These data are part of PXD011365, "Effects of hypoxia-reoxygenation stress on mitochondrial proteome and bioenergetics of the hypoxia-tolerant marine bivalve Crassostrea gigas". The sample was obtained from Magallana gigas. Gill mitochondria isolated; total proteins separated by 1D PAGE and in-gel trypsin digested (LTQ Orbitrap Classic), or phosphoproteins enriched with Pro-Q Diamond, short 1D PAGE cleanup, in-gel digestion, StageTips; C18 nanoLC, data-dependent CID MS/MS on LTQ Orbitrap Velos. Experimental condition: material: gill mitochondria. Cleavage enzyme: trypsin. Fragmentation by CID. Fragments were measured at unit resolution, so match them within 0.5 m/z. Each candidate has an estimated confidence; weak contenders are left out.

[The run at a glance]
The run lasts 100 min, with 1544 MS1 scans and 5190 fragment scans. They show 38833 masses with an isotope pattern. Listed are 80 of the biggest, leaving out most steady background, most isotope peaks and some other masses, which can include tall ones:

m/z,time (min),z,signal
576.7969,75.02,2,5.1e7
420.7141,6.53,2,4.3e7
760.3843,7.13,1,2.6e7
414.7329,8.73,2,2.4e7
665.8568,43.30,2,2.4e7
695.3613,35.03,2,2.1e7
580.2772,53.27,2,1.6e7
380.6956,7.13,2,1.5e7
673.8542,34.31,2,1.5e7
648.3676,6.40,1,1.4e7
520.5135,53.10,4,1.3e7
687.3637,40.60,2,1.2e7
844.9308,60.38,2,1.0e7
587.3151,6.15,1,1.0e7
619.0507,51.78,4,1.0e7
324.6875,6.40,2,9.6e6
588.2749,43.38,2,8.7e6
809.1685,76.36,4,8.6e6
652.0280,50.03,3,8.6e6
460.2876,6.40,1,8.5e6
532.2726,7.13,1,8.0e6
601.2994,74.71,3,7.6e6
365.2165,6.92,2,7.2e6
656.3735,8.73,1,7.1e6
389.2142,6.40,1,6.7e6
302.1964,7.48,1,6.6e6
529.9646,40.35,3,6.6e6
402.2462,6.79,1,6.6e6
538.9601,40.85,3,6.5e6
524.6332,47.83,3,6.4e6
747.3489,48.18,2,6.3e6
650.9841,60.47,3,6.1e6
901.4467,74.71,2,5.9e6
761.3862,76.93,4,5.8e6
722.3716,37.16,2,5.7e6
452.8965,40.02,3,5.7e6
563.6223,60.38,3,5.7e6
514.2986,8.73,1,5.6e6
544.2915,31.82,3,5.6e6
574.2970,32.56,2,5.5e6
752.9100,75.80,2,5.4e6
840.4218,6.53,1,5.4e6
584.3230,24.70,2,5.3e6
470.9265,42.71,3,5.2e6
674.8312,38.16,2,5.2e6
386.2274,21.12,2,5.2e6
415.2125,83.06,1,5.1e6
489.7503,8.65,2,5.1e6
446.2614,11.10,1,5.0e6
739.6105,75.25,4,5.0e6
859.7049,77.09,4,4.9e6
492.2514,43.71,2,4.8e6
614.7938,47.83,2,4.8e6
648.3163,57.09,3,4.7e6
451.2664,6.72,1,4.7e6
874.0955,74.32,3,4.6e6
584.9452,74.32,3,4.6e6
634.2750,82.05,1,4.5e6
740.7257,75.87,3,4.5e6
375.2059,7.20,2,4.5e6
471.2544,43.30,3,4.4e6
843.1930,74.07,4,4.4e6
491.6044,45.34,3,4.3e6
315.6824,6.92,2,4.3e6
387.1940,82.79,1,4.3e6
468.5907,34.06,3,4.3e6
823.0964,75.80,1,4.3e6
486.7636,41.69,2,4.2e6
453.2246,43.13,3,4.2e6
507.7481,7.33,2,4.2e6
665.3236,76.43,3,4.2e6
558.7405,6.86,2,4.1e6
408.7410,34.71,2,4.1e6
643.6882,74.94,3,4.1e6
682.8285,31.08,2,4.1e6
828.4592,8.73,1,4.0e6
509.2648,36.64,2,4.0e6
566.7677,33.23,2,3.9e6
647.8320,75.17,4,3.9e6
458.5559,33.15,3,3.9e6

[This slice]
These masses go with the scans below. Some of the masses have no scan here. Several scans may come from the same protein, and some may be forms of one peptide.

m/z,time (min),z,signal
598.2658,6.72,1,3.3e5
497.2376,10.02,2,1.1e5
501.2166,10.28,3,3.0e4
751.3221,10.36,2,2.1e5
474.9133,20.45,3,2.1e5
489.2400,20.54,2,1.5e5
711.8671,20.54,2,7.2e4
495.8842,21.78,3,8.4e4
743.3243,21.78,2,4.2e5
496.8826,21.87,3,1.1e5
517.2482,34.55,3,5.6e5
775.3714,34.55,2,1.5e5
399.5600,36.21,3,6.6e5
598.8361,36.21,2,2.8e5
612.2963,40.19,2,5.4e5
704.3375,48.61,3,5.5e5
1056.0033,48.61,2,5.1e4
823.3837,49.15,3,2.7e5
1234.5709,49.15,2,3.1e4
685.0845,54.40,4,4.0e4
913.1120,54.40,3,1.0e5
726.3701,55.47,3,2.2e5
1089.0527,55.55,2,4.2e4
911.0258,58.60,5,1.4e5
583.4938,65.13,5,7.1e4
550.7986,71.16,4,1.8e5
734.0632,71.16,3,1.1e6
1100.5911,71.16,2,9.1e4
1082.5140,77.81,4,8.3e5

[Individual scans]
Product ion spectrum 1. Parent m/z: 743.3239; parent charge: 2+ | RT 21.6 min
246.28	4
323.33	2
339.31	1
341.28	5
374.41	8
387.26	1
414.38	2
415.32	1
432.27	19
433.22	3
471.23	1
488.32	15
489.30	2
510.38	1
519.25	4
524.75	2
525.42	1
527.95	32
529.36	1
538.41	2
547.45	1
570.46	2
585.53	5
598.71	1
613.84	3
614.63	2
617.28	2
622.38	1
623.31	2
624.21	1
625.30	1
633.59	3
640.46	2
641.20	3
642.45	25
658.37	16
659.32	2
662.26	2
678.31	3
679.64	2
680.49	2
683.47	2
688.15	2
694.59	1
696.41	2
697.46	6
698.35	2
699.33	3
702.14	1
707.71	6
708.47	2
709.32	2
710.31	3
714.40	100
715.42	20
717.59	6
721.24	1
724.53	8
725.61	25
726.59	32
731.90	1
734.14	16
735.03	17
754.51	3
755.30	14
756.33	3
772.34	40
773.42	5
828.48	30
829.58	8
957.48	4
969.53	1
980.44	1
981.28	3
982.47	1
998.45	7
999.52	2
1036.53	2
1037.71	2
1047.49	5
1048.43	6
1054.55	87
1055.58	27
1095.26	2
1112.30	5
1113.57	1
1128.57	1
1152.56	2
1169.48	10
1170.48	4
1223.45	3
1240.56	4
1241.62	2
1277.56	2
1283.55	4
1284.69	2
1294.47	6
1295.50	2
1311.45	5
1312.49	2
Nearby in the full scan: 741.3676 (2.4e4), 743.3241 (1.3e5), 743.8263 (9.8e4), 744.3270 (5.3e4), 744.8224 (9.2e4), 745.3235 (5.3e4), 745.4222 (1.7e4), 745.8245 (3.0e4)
Peptide: AMNDPENPENQAR
Posterior probability: 0.99
Alternative assignments: n/a
Annotation: 714.40 = y6 | 1054.55 = y9 | 772.34 = b7 | 527.95 = y9++ | 828.48 = y7 | 1055.58 = y9 isotope | 642.45 = y11++ | 715.42 = y6 isotope | 432.27 = b4 | 734.14 = prec-H2O++ | 658.37 = b6 | 488.32 = y4 | 755.30 = b7-NH3 | 1169.48 = y10 | 374.41 = y3 | 829.58 = y7 isotope | 998.45 = b9 | 697.46 = y6-NH3 | 1294.47 = b12-NH3 | 773.42 = b7 isotope | 1311.45 = b12 | 246.28 = y2 | 1240.56 = b11 | 1170.48 = y10 isotope | 957.48 = y8 | 756.33 = b7-NH3 isotope | 1223.45 = b11-NH3 | 433.22 = b4 isotope | 641.20 = b6-NH3 | 1312.49 = b12 isotope | 698.35 = y6-NH3 isotope | 696.41 = y6-H2O | 617.28 = y5 | 489.30 = y4 isotope | 999.52 = b9 isotope | 1241.62 = b11 isotope | 659.32 = b6 isotope | 1295.50 = b12-NH3 isotope

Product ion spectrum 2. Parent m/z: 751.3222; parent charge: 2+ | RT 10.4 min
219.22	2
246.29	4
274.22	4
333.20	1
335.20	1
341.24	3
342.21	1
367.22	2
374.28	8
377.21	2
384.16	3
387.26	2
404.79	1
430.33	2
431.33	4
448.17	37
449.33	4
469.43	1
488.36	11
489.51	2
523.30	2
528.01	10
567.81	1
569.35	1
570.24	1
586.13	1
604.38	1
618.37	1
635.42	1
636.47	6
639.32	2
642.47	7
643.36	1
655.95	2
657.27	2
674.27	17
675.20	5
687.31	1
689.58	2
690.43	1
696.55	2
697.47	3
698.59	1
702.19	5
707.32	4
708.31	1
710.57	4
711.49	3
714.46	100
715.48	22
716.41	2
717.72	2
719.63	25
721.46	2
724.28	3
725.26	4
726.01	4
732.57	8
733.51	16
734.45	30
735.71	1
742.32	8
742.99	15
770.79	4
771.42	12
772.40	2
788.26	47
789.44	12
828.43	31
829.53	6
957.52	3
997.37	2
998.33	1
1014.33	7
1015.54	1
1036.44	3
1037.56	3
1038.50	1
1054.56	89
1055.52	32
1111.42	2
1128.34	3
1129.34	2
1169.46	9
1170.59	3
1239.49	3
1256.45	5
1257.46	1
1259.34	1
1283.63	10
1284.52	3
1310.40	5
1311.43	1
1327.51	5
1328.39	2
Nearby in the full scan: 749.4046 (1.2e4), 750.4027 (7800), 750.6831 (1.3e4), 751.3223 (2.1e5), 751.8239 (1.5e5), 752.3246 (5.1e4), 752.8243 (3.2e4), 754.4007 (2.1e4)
Compared with scan 1, this peptide measures about 16.00 Da heavier. Recurring here: scan 1's y4, y6, y7, y8, y9, y9++, y10 and y11++. Shifted by that mass: scan 1's b4 to 448.17, b6 to 674.27, b7 to 788.26, b9 to 1014.33, b11 to 1256.45.
Peptide: AM(+15.99)NDPENPENQAR
Posterior probability: 0.99
Alternative assignments: n/a
Annotation: 714.46 = y6 | 1054.56 = y9 | 788.26 = b7 | 448.17 = b4 | 1055.52 = y9 isotope | 828.43 = y7 | 715.48 = y6 isotope | 674.27 = b6 | 789.44 = b7 isotope | 771.42 = b7-NH3 | 488.36 = y4 | 1283.63 = y11 | 528.01 = y9++ | 1169.46 = y10 | 374.28 = y3 | 742.32 = prec-H2O++ | 642.47 = y11++ | 1014.33 = b9 | 829.53 = y7 isotope | 675.20 = b6 isotope | 1256.45 = b11 | 1327.51 = b12 | 246.29 = y2 | 449.33 = b4 isotope | 1239.49 = b11-NH3 | 1037.56 = y9-NH3 | 957.52 = y8 | 1284.52 = y11 isotope | 1170.59 = y10 isotope | 1128.34 = b10 | 1036.44 = y9-H2O | 1111.42 = b10-NH3 | 772.40 = b7-NH3 isotope | 489.51 = y4 isotope | 997.37 = b9-NH3 | 657.27 = b6-NH3 | 1328.39 = b12 isotope | 1129.34 = b10 isotope | 1038.50 = y9-NH3 isotope | 998.33 = b9-NH3 isotope | 1257.46 = b11 isotope

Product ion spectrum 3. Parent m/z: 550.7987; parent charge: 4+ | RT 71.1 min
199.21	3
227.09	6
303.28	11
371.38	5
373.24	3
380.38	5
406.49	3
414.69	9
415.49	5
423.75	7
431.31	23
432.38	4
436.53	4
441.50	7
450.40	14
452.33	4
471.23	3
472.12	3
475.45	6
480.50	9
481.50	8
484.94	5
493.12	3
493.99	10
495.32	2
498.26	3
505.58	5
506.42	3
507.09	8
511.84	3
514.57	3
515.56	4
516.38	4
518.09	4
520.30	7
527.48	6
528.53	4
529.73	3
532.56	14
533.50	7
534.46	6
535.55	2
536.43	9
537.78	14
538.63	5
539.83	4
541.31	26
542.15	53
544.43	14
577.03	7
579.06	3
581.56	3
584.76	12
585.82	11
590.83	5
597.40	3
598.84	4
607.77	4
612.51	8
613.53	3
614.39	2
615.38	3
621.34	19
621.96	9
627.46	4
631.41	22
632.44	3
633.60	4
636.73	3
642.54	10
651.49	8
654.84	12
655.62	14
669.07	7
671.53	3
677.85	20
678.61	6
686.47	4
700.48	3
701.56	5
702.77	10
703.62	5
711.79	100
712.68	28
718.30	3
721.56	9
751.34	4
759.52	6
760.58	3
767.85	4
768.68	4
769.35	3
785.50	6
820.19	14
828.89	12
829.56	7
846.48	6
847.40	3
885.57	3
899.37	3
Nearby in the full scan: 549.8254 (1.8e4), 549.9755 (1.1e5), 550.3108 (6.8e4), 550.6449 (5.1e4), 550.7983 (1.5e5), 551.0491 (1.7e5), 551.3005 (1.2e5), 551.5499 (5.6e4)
Peptide: SIRDLDQASLAAISQSLQQR
Posterior probability: 0.99
Alternative assignments: n/a
Annotation: 431.31 = y3 | 631.41 = y5 | 677.85 = b13++ or y13-H2O++ | 621.34 = b12++ | 820.19 = b16-H2O++ | 544.43 = y4 | 450.40 = b8++ | 828.89 = b16++ | 303.28 = y2 | 493.99 = b9++ | 642.54 = y12-H2O++ | 721.56 = b14++ | 480.50 = y8++ | 651.49 = y12++ | 846.48 = y7 | 759.52 = y6 | 432.38 = y3 isotope | 632.44 = y5 isotope | 700.48 = b6 | 847.40 = y7 isotope | 760.58 = y6 isotope

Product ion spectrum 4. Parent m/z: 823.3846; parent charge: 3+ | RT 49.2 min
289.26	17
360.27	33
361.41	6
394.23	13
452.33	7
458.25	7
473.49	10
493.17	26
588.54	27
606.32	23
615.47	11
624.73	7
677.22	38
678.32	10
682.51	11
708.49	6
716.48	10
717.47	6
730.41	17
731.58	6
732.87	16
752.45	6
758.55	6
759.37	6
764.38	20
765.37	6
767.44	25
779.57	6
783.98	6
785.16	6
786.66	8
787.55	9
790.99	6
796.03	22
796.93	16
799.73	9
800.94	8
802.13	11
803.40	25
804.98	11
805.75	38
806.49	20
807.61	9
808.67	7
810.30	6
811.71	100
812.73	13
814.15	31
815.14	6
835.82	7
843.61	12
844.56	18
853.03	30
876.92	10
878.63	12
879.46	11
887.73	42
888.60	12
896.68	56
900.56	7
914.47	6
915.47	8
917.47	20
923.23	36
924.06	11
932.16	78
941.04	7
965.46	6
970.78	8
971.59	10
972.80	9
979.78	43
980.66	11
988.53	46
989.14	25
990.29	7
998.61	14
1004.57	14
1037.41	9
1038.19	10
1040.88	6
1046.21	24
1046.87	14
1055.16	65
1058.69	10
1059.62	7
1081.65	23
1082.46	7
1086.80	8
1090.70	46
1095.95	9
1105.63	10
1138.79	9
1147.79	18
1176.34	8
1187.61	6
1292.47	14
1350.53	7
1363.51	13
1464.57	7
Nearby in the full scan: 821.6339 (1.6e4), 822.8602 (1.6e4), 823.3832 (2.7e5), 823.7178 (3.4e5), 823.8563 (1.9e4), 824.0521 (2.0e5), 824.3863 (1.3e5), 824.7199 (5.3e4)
Peptide: DYDVLASNSANAAATSNSQDIANR
Posterior probability: 0.99
Alternative assignments: n/a
Annotation: 932.16 = y19++ | 1055.16 = b21++ | 896.68 = y18++ | 988.53 = y20++ | 1090.70 = b22++ | 677.22 = b6 | 360.27 = y3 | 853.03 = y17++ | 493.17 = b4 | 803.40 = y7 | 767.44 = b16-H2O++ | 1046.21 = b21-H2O++ | 606.32 = b5 | 1081.65 = b22-H2O++ | 796.03 = y16++ | 917.47 = y8 | 764.38 = b7 | 1147.79 = b23++ | 289.26 = y2 | 732.87 = b15++ | 998.61 = b20++ | 1004.57 = y9 | 1292.47 = b13 | 394.23 = b3 | 1363.51 = b14 | 615.47 = y12-H2O++ | 682.51 = b14++ | 1105.63 = y10 | 876.92 = b18++ | 716.48 = y6 | 1038.19 = y21++ | 678.32 = b6 isotope | 1464.57 = b15 | 941.04 = b19++ | 752.45 = y15++ | 361.41 = y3 isotope | 765.37 = b7 isotope | 965.46 = b9

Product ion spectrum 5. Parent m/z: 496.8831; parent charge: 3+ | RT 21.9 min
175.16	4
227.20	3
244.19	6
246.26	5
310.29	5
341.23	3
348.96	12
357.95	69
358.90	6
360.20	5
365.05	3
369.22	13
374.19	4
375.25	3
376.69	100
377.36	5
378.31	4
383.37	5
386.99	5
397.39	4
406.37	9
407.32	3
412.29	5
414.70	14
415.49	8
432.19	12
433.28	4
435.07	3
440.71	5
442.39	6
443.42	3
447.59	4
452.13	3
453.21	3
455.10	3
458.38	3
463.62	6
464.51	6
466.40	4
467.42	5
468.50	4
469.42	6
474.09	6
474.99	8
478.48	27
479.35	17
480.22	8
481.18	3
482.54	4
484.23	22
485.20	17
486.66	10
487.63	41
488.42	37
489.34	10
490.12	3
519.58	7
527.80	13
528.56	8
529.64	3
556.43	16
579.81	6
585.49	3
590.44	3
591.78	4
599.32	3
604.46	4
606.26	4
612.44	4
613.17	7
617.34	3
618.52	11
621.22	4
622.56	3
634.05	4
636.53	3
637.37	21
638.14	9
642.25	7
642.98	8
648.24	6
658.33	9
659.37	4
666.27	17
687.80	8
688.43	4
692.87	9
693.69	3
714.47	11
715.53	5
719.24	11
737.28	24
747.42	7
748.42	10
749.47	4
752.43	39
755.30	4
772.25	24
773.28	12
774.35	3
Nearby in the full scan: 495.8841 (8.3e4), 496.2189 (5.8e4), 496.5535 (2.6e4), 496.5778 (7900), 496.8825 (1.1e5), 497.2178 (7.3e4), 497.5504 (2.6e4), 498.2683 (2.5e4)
Peptide: AMN(+0.98)DPENPENQAR via the M+2 peak
Posterior probability: 0.80
Alternative assignments: AMNDPENPENQAR via the M+3 peak - 0.05
Annotation, assuming the first: 357.95 = y6++ | 414.70 = y7++ | 527.80 = y9++ | 714.47 = y6 | 715.53 = y6 isotope | 246.26 = y2 | 617.34 = y5

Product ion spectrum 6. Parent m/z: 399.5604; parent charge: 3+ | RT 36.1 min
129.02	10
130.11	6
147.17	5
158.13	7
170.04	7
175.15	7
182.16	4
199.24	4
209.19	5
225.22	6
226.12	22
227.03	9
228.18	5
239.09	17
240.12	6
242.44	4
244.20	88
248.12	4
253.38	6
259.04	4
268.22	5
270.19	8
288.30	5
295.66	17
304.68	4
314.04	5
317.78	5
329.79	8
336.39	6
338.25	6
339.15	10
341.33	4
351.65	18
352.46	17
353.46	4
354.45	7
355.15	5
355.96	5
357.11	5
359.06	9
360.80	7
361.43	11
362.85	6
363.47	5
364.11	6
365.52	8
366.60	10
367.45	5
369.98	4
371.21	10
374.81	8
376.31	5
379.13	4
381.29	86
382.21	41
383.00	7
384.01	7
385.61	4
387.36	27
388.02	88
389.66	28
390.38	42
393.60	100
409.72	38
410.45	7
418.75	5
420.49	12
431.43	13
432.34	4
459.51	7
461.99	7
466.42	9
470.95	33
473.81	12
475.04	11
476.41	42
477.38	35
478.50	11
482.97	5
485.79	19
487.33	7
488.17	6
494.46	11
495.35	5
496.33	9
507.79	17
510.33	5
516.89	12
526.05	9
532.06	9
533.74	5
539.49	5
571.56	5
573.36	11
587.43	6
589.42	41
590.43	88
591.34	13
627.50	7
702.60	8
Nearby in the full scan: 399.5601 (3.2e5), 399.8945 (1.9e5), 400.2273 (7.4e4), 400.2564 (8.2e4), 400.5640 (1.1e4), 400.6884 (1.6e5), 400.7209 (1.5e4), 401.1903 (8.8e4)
Peptide: QQTHILDLTK
Posterior probability: 0.99
Alternative assignments: n/a
Annotation: 393.60 = prec-H2O+++ | 476.41 = y4 | 589.42 = y5 | 409.72 = b7-H2O++ | 470.95 = y8++ | 351.65 = y6++ | 295.66 = y5++ or b5-H2O++ | 420.49 = y7++ | 516.89 = b9-H2O++ | 361.43 = b6++ or y3 | 129.02 = y1-H2O or b2++ | 466.42 = b8-H2O++ | 526.05 = b9++ or y9-H2O++ | 147.17 = y1

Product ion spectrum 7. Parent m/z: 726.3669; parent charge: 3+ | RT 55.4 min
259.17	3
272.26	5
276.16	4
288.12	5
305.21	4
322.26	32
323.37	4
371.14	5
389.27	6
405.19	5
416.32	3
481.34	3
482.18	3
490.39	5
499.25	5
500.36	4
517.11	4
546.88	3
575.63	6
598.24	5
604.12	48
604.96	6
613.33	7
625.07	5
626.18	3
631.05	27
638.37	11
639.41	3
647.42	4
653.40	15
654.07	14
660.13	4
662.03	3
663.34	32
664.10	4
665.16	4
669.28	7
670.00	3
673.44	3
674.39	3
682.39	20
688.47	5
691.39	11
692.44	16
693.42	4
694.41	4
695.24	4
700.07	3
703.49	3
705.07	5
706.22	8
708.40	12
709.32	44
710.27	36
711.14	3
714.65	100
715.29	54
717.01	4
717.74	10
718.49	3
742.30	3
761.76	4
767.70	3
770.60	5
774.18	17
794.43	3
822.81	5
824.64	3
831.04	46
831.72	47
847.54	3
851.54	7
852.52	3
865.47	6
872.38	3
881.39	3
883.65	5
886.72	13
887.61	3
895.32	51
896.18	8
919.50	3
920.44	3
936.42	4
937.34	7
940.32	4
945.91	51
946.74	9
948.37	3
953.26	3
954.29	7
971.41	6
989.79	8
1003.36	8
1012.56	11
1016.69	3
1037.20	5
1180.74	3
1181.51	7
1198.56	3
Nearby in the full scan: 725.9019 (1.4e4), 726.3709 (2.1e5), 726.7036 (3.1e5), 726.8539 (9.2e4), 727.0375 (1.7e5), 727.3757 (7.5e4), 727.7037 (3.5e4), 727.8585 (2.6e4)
Peptide: DGDTQNQIVGGLKNVSMVSSK
Posterior probability: 0.99
Alternative assignments: n/a
Annotation: 945.91 = y18++ | 895.32 = y17++ | 604.12 = y12++ | 831.04 = y16++ | 631.05 = b6 or y18+++ | 774.18 = y15++ | 653.40 = y13++ | 638.37 = y6 | 1003.36 = y19++ | 851.54 = y8 | 389.27 = b4 | 971.41 = b9 | 288.12 = b3 | 517.11 = b5 | 639.41 = y6 isotope | 1198.56 = b12 | 872.38 = b8 | 852.52 = y8 isotope

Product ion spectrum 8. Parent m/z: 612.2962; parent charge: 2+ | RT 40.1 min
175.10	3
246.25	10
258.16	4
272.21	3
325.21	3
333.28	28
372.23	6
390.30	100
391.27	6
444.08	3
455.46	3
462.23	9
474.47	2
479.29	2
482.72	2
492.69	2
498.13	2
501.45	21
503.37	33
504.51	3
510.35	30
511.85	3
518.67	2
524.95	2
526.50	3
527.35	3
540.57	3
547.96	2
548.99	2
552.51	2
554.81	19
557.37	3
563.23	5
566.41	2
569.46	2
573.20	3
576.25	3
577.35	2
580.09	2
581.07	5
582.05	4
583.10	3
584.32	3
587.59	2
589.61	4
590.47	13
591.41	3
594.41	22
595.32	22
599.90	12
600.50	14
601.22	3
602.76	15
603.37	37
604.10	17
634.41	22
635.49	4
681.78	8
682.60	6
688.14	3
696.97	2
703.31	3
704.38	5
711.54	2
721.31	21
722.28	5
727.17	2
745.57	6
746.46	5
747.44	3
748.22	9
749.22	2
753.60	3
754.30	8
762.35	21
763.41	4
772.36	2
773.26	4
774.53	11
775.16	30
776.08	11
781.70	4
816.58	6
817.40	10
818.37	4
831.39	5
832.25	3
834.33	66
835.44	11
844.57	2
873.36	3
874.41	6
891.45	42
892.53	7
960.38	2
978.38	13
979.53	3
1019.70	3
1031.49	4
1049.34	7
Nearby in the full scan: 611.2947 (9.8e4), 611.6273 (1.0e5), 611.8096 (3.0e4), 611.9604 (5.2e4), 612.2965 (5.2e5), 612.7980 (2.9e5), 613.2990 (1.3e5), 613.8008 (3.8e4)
Peptide: GFQEQMIGSAR
Posterior probability: 0.99
Alternative assignments: n/a
Annotation: 390.30 = y4 | 834.33 = b7 | 891.45 = y8 | 603.37 = prec-H2O++ | 503.37 = y5 | 510.35 = y9++ | 333.28 = y3 or b3 | 634.41 = y6 | 721.31 = b6 | 762.35 = y7 | 501.45 = y9-H2O++ | 978.38 = b9 | 835.44 = b7 isotope | 817.40 = b7-NH3 | 246.25 = y2 | 462.23 = b4 | 892.53 = y8 isotope | 372.23 = y4-H2O | 391.27 = y4 isotope | 722.28 = b6 isotope | 704.38 = b6-NH3 | 763.41 = y7 isotope | 818.37 = b7-NH3 isotope | 1031.49 = b10-H2O | 635.49 = y6 isotope | 175.10 = y1 | 979.53 = b9 isotope | 703.31 = b6-H2O | 504.51 = y5 isotope

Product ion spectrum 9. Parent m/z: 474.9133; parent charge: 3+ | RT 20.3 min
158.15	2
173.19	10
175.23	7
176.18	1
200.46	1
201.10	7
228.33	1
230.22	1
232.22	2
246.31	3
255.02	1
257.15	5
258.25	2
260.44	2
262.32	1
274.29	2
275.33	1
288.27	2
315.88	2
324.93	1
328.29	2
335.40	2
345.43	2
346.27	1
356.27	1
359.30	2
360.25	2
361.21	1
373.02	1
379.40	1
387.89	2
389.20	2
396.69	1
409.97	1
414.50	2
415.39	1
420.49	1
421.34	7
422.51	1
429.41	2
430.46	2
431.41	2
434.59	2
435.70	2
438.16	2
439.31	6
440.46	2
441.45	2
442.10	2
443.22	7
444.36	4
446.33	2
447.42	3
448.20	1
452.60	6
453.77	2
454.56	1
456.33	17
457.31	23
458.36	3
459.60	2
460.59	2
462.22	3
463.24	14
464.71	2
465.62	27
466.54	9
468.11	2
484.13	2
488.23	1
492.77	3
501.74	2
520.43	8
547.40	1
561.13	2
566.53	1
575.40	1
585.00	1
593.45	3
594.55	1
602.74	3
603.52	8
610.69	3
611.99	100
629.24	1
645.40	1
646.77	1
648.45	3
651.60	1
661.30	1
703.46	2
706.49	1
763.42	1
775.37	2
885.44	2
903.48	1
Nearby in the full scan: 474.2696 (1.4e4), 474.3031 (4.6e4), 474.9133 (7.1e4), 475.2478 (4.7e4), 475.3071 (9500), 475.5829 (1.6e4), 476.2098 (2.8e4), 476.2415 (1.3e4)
Peptide: SITKTDEQVM(+15.99)VR
Posterior probability: 0.99
Alternative assignments: n/a
Annotation: 611.99 = y10++ | 173.19 = a2 | 520.43 = y4 | 175.23 = y1 | 421.34 = y3 | 201.10 = b2 | 452.60 = b8++ | 648.45 = y5 | 430.46 = b4 | 158.15 = y1-NH3 | 389.20 = y6++ | 422.51 = y3 isotope

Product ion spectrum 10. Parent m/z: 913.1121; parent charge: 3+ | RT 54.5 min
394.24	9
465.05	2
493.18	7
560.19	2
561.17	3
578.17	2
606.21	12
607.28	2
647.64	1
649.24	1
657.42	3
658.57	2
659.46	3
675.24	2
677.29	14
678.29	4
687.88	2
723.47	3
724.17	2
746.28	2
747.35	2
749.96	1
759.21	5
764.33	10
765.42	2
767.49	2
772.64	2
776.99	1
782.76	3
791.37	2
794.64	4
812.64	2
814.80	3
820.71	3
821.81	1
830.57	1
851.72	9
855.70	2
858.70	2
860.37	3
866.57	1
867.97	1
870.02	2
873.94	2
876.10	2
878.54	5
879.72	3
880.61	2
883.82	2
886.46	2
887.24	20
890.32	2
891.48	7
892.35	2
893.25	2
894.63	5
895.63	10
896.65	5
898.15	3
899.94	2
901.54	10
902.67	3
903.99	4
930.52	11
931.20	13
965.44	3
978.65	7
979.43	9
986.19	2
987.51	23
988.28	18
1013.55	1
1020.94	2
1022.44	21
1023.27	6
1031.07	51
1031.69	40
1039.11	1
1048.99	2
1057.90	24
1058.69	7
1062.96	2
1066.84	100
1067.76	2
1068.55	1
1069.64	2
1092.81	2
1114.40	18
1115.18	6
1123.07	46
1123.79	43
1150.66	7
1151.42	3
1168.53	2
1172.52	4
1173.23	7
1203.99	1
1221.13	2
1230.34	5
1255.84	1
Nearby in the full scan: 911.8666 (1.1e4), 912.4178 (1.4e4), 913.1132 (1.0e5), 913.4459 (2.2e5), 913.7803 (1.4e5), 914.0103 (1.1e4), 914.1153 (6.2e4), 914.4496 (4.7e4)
Against scan 4, this peptide measures about 269.18 Da heavier. The peaks in common include scan 4's b3, b4, b5, b6, b7 and b9. Moved by the same mass, divided by the ion's charge: that scan's y15++ to 887.24 (y17++ here), y16++ to 930.52 (y18++ here), y17++ to 987.51 (y19++ here), y18++ to 1031.07 (y20++ here), y19++ to 1066.84 (y21++ here).
Peptide: DYDVLASNSANAAATSNSQDIANRIR
Posterior probability: 0.99
Alternative assignments: n/a
Annotation: 1066.84 = y21++ | 1031.07 = y20++ | 1123.07 = y22++ | 987.51 = y19++ | 1022.44 = y20-NH3++ or y20-H2O++ | 887.24 = y17++ | 677.29 = b6 | 606.21 = b5 | 930.52 = y18++ | 764.33 = b7 | 851.72 = y16++ | 394.24 = b3 | 493.18 = b4 | 1230.34 = y24++ | 794.64 = y15++ | 1172.52 = y23++ | 678.29 = b6 isotope | 723.47 = y13++ | 965.44 = b9 | 860.37 = b8-H2O | 765.42 = b7 isotope | 607.28 = b5 isotope

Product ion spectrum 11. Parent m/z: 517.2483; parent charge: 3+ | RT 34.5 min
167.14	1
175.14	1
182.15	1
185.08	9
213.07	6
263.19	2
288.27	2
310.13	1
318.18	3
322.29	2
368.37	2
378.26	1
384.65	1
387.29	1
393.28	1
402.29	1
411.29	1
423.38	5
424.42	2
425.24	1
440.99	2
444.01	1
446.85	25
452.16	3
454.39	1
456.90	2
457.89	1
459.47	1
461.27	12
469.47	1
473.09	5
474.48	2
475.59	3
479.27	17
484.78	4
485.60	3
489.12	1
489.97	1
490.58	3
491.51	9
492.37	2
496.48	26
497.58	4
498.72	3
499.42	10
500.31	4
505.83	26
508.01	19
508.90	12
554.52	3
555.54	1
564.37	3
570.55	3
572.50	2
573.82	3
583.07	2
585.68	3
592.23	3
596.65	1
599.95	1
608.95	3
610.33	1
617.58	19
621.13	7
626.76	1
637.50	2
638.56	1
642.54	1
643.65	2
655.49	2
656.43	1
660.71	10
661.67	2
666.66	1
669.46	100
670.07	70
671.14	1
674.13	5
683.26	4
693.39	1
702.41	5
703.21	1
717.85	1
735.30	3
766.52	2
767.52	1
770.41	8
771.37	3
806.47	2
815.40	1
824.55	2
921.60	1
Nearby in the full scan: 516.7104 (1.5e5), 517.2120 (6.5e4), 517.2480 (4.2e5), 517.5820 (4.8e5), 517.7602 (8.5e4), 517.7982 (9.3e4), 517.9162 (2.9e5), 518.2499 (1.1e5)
Peptide: DPPTYQLYSNHSK
Posterior probability: 0.99
Alternative assignments: n/a
Annotation: 669.46 = y11++ | 446.85 = y11+++ | 479.27 = y12+++ | 660.71 = y11-H2O++ or y11-NH3++ | 185.08 = a2 | 213.07 = b2 | 570.55 = y9++ | 735.30 = y6

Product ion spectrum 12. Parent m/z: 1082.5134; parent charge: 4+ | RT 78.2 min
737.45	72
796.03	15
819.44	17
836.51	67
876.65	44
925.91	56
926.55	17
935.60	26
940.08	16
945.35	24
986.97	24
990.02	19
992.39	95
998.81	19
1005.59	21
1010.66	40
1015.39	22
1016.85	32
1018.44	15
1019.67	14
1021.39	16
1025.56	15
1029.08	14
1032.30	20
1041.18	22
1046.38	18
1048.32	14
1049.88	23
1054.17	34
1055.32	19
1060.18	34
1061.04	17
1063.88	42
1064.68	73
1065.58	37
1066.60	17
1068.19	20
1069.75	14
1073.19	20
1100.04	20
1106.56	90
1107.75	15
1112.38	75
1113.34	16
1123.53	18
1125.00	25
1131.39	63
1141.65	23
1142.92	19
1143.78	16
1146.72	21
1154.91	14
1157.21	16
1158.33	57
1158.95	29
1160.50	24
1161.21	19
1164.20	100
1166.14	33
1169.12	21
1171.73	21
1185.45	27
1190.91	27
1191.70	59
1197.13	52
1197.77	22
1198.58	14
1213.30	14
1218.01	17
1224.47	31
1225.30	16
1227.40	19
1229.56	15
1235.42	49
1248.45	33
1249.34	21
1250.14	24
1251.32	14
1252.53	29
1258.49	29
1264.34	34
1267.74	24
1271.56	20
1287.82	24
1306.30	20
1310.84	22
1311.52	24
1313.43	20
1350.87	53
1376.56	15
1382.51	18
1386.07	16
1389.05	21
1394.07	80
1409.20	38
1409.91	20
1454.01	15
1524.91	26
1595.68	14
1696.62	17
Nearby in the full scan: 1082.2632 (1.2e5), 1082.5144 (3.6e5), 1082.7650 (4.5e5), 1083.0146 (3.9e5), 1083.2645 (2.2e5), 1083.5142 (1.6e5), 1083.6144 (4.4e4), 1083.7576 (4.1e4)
Peptide: HTHDNIDTAADNTMDVVQDLLQSLEEAASQAGVVNSM(+15.99)IEK via the M+1 peak
Posterior probability: 0.95
Alternative assignments: n/a
Annotation: 992.39 = y9 | 1394.07 = b39+++ | 1112.38 = b31+++ | 737.45 = y6 | 836.51 = y7 | 1131.39 = b32+++ | 1191.70 = y11 | 925.91 = b17++ | 1235.42 = b35+++ | 876.65 = b16++ | 1063.88 = y10 | 1264.34 = b36+++ | 1224.47 = b22++ | 1524.91 = b28++ | 935.60 = y8 | 1005.59 = b9 | 990.02 = b18++ | 1696.62 = b32++ | 1454.01 = b26++

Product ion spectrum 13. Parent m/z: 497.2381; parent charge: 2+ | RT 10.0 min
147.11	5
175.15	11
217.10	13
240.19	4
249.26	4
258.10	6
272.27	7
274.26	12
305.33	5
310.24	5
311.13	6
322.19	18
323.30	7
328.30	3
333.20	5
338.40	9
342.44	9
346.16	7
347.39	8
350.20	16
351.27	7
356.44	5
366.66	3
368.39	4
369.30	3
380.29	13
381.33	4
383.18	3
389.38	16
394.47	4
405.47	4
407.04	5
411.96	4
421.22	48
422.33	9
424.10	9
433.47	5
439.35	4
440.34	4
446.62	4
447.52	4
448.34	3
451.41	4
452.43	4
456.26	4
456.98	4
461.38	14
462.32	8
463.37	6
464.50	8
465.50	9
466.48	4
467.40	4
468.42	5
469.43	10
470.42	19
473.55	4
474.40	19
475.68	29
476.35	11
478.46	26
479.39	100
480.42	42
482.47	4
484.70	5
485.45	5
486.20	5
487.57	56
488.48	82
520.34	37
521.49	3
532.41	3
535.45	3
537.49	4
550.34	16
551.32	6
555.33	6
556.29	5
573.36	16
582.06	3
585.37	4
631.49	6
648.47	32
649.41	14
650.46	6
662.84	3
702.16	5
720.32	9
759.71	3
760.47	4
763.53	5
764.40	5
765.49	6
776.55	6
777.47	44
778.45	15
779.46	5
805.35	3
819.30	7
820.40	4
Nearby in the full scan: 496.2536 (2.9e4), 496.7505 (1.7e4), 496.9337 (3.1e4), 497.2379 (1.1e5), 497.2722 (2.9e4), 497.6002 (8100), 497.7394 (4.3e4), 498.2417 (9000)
Relative to scan 9, this peptide measures about 429.26 Da lighter. Shared peaks include that scan's y1, y3, y4, y5 and y6++.
Peptide: TDEQVM(+15.99)VR
Posterior probability: 0.99
Alternative assignments: n/a
Annotation: 488.48 = prec-H2O++ | 421.22 = y3 | 777.47 = y6 | 520.34 = y4 | 648.47 = y5 | 573.36 = b5 | 389.38 = y6++ | 778.45 = y6 isotope | 649.41 = y5 isotope | 217.10 = b2 | 274.26 = y2 | 175.15 = y1 | 422.33 = y3 isotope | 720.32 = b6 | 346.16 = b3 | 555.33 = b5-H2O | 760.47 = y6-NH3 | 456.26 = b4-H2O | 521.49 = y4 isotope

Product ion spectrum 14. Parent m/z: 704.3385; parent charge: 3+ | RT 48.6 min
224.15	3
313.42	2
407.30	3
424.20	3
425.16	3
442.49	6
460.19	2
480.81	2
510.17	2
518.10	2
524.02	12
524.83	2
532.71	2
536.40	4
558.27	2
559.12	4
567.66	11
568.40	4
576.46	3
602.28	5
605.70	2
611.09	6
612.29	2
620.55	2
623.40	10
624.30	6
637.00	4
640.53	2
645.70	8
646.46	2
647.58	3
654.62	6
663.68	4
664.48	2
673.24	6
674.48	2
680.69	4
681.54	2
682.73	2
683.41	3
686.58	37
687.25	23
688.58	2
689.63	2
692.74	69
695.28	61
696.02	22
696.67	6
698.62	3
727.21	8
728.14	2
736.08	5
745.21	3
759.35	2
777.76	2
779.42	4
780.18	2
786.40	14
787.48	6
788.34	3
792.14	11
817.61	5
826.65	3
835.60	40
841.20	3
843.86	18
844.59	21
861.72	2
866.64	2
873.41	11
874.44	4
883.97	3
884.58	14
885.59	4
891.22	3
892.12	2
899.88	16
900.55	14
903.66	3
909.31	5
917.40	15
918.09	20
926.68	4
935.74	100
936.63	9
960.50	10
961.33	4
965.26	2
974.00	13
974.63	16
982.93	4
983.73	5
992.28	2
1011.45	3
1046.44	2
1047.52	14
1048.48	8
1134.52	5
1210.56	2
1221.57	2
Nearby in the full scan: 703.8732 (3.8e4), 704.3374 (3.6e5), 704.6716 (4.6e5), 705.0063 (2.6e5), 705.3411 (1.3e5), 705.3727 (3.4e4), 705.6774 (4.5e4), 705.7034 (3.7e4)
Peptide: QLAESSREYSSSYSEFIK
Posterior probability: 0.99
Alternative assignments: n/a
Annotation: 935.74 = y16++ | 835.60 = y14++ | 843.86 = b15-H2O++ | 899.88 = y15++ | 917.40 = b16-H2O++ | 786.40 = y6 | 1047.52 = y9 | 974.00 = b17-H2O++ | 524.02 = b9-H2O++ or y9++ | 792.14 = y13++ | 873.41 = y7 | 960.50 = y8 | 623.40 = y5 | 1048.48 = y9 isotope | 787.48 = y6 isotope | 961.33 = y8 isotope | 874.44 = y7 isotope | 536.40 = y4 | 424.20 = b4-H2O | 407.30 = y3 | 224.15 = b2-H2O | 1210.56 = y10

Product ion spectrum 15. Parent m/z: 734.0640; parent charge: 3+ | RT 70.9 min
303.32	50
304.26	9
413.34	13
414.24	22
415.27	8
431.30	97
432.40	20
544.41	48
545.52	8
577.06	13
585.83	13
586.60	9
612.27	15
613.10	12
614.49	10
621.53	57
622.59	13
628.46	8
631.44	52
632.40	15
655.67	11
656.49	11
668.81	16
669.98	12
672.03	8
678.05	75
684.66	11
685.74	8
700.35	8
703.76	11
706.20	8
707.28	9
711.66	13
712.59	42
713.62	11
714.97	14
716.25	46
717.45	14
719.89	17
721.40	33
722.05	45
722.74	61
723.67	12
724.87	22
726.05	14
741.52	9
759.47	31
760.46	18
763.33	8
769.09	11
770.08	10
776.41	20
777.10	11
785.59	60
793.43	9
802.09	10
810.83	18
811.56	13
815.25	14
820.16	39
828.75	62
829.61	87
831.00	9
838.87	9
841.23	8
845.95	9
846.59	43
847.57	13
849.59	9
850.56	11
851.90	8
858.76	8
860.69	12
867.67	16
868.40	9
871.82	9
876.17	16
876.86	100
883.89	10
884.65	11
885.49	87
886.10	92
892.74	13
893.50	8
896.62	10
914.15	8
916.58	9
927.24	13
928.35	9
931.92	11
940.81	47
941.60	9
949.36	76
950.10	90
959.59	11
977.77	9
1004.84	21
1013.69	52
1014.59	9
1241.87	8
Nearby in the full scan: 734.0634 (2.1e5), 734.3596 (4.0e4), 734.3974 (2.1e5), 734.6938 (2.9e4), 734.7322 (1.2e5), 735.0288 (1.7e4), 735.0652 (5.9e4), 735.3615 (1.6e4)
Same neutral mass as scan 3, in a different charge state and at about the same time. The peaks in common include that scan's b12++, b14++, y2, y3, y4, y5, y6 and y7.
Peptide: SIRDLDQASLAAISQSLQQR
Posterior probability: 0.99
Alternative assignments: n/a
Annotation: 431.30 = y3 | 885.49 = b17++ | 678.05 = b13++ | 785.59 = b15++ | 621.53 = b12++ | 1013.69 = b19++ | 631.44 = y5 | 303.32 = y2 | 544.41 = y4 | 846.59 = y7 | 712.59 = b14-H2O++ | 820.16 = b16-H2O++ | 721.40 = b14++ | 759.47 = y6 | 414.24 = y3-NH3 | 432.40 = y3 isotope | 760.46 = y6 isotope | 632.40 = y5 isotope | 585.83 = b11++ | 413.34 = y3-H2O | 847.57 = y7 isotope | 959.59 = y8 | 741.52 = y6-H2O | 545.52 = y4 isotope | 415.27 = y3-NH3 isotope | 1241.87 = b12 | 700.35 = b6

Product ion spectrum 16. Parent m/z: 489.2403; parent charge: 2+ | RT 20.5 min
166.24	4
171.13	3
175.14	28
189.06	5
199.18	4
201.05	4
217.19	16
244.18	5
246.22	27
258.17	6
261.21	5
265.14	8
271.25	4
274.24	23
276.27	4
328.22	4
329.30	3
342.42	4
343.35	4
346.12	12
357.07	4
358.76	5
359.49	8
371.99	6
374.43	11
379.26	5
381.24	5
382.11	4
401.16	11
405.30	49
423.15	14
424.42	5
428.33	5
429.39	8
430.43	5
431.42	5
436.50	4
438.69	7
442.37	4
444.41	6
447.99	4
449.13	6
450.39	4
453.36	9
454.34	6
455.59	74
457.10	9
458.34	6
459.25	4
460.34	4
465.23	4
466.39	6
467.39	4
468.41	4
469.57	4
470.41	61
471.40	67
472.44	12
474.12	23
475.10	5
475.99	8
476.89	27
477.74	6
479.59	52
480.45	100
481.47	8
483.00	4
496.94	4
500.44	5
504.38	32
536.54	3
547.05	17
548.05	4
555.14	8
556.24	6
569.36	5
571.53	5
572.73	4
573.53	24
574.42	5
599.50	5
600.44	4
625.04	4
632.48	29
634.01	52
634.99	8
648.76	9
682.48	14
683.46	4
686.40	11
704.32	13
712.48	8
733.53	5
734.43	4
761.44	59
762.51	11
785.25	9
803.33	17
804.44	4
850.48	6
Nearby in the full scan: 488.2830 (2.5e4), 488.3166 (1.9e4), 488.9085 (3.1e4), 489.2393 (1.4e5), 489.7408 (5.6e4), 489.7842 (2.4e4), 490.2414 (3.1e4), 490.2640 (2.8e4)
Against scan 13, this peptide measures about 16.00 Da lighter. The peaks in common include scan 13's b2, b3, y1 and y2. Moved by the same mass: that scan's b6 to 704.32, y3 to 405.30, y4 to 504.38, y5 to 632.48, y6 to 761.44.
Peptide: TDEQVMVR
Posterior probability: 0.99
Alternative assignments: n/a
Annotation: 480.45 = prec-H2O++ | 761.44 = y6 | 405.30 = y3 | 504.38 = y4 | 632.48 = y5 | 175.14 = y1 | 474.12 = b4 | 274.24 = y2 | 803.33 = b7 | 217.19 = b2 | 704.32 = b6 | 346.12 = b3 | 762.51 = y6 isotope | 686.40 = b6-H2O | 189.06 = a2 | 475.10 = b4 isotope | 199.18 = b2-H2O | 804.44 = b7 isotope | 328.22 = b3-H2O

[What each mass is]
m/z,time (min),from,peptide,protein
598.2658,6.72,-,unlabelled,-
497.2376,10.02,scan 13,TDEQVM(+15.99)VR,Talin-1 (A0A8W8NQ89)
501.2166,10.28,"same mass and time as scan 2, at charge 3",AM(+15.99)NDPENPENQAR,Talin-1 (A0A8W8NQ89)
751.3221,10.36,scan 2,AM(+15.99)NDPENPENQAR,Talin-1 (A0A8W8NQ89)
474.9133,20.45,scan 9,SITKTDEQVM(+15.99)VR,Talin-1 (A0A8W8NQ89)
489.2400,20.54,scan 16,TDEQVMVR,Talin-1 (A0A8W8NQ89)
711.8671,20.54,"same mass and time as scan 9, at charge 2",SITKTDEQVM(+15.99)VR,Talin-1 (A0A8W8NQ89)
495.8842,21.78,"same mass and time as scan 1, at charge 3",AMNDPENPENQAR,Talin-1 (A0A8W8NQ89)
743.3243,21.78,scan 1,AMNDPENPENQAR,Talin-1 (A0A8W8NQ89)
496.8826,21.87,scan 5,AMN(+0.98)DPENPENQAR via the M+2 peak (uncertain),Talin-1 (A0A8W8NQ89)
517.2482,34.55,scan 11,DPPTYQLYSNHSK,Talin-1 (A0A8W8NQ89)
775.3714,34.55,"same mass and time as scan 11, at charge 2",DPPTYQLYSNHSK,Talin-1 (A0A8W8NQ89)
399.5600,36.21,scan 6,QQTHILDLTK,Talin-1 (A0A8W8NQ89)
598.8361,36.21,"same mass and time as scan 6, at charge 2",QQTHILDLTK,Talin-1 (A0A8W8NQ89)
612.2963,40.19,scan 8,GFQEQMIGSAR,Talin-1 (A0A8W8NQ89)
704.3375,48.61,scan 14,QLAESSREYSSSYSEFIK,Talin-1 (A0A8W8NQ89)
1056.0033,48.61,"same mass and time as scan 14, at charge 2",QLAESSREYSSSYSEFIK,Talin-1 (A0A8W8NQ89)
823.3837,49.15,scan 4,DYDVLASNSANAAATSNSQDIANR,Talin-1 (A0A8W8NQ89)
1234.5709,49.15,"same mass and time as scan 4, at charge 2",DYDVLASNSANAAATSNSQDIANR,Talin-1 (A0A8W8NQ89)
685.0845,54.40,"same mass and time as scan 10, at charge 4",DYDVLASNSANAAATSNSQDIANRIR,Talin-1 (A0A8W8NQ89)
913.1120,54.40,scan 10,DYDVLASNSANAAATSNSQDIANRIR,Talin-1 (A0A8W8NQ89)
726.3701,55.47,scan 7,DGDTQNQIVGGLKNVSMVSSK,Talin-1 (A0A8W8NQ89)
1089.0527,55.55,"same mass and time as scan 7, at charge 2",DGDTQNQIVGGLKNVSMVSSK,Talin-1 (A0A8W8NQ89)
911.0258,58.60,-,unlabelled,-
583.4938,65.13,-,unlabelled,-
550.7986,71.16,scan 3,SIRDLDQASLAAISQSLQQR,Talin-1 (A0A8W8NQ89)
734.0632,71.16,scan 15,SIRDLDQASLAAISQSLQQR,Talin-1 (A0A8W8NQ89)
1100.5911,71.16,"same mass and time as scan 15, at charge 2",SIRDLDQASLAAISQSLQQR,Talin-1 (A0A8W8NQ89)
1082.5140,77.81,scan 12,HTHDNIDTAADNTMDVVQDLLQSLEEAASQAGVVNSM(+15.99)IEK via the M+1 peak,Talin-1 (A0A8W8NQ89)

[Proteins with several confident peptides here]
- Scans 1, 2, 3, 4, 5, 6, 7, 8, 9, 10, 11, 12, 13, 14, 15 and 16: 12 peptides of Talin-1 (A0A8W8NQ89, Magallana gigas). These scans cover residues 1158-1170, 1252-1269, 1280-1300, 1612-1624, 1657-1676, 1683-1693, 1743-1752, 1777-1816, 1820-1831 and 1878-1903 of its 2537 residues.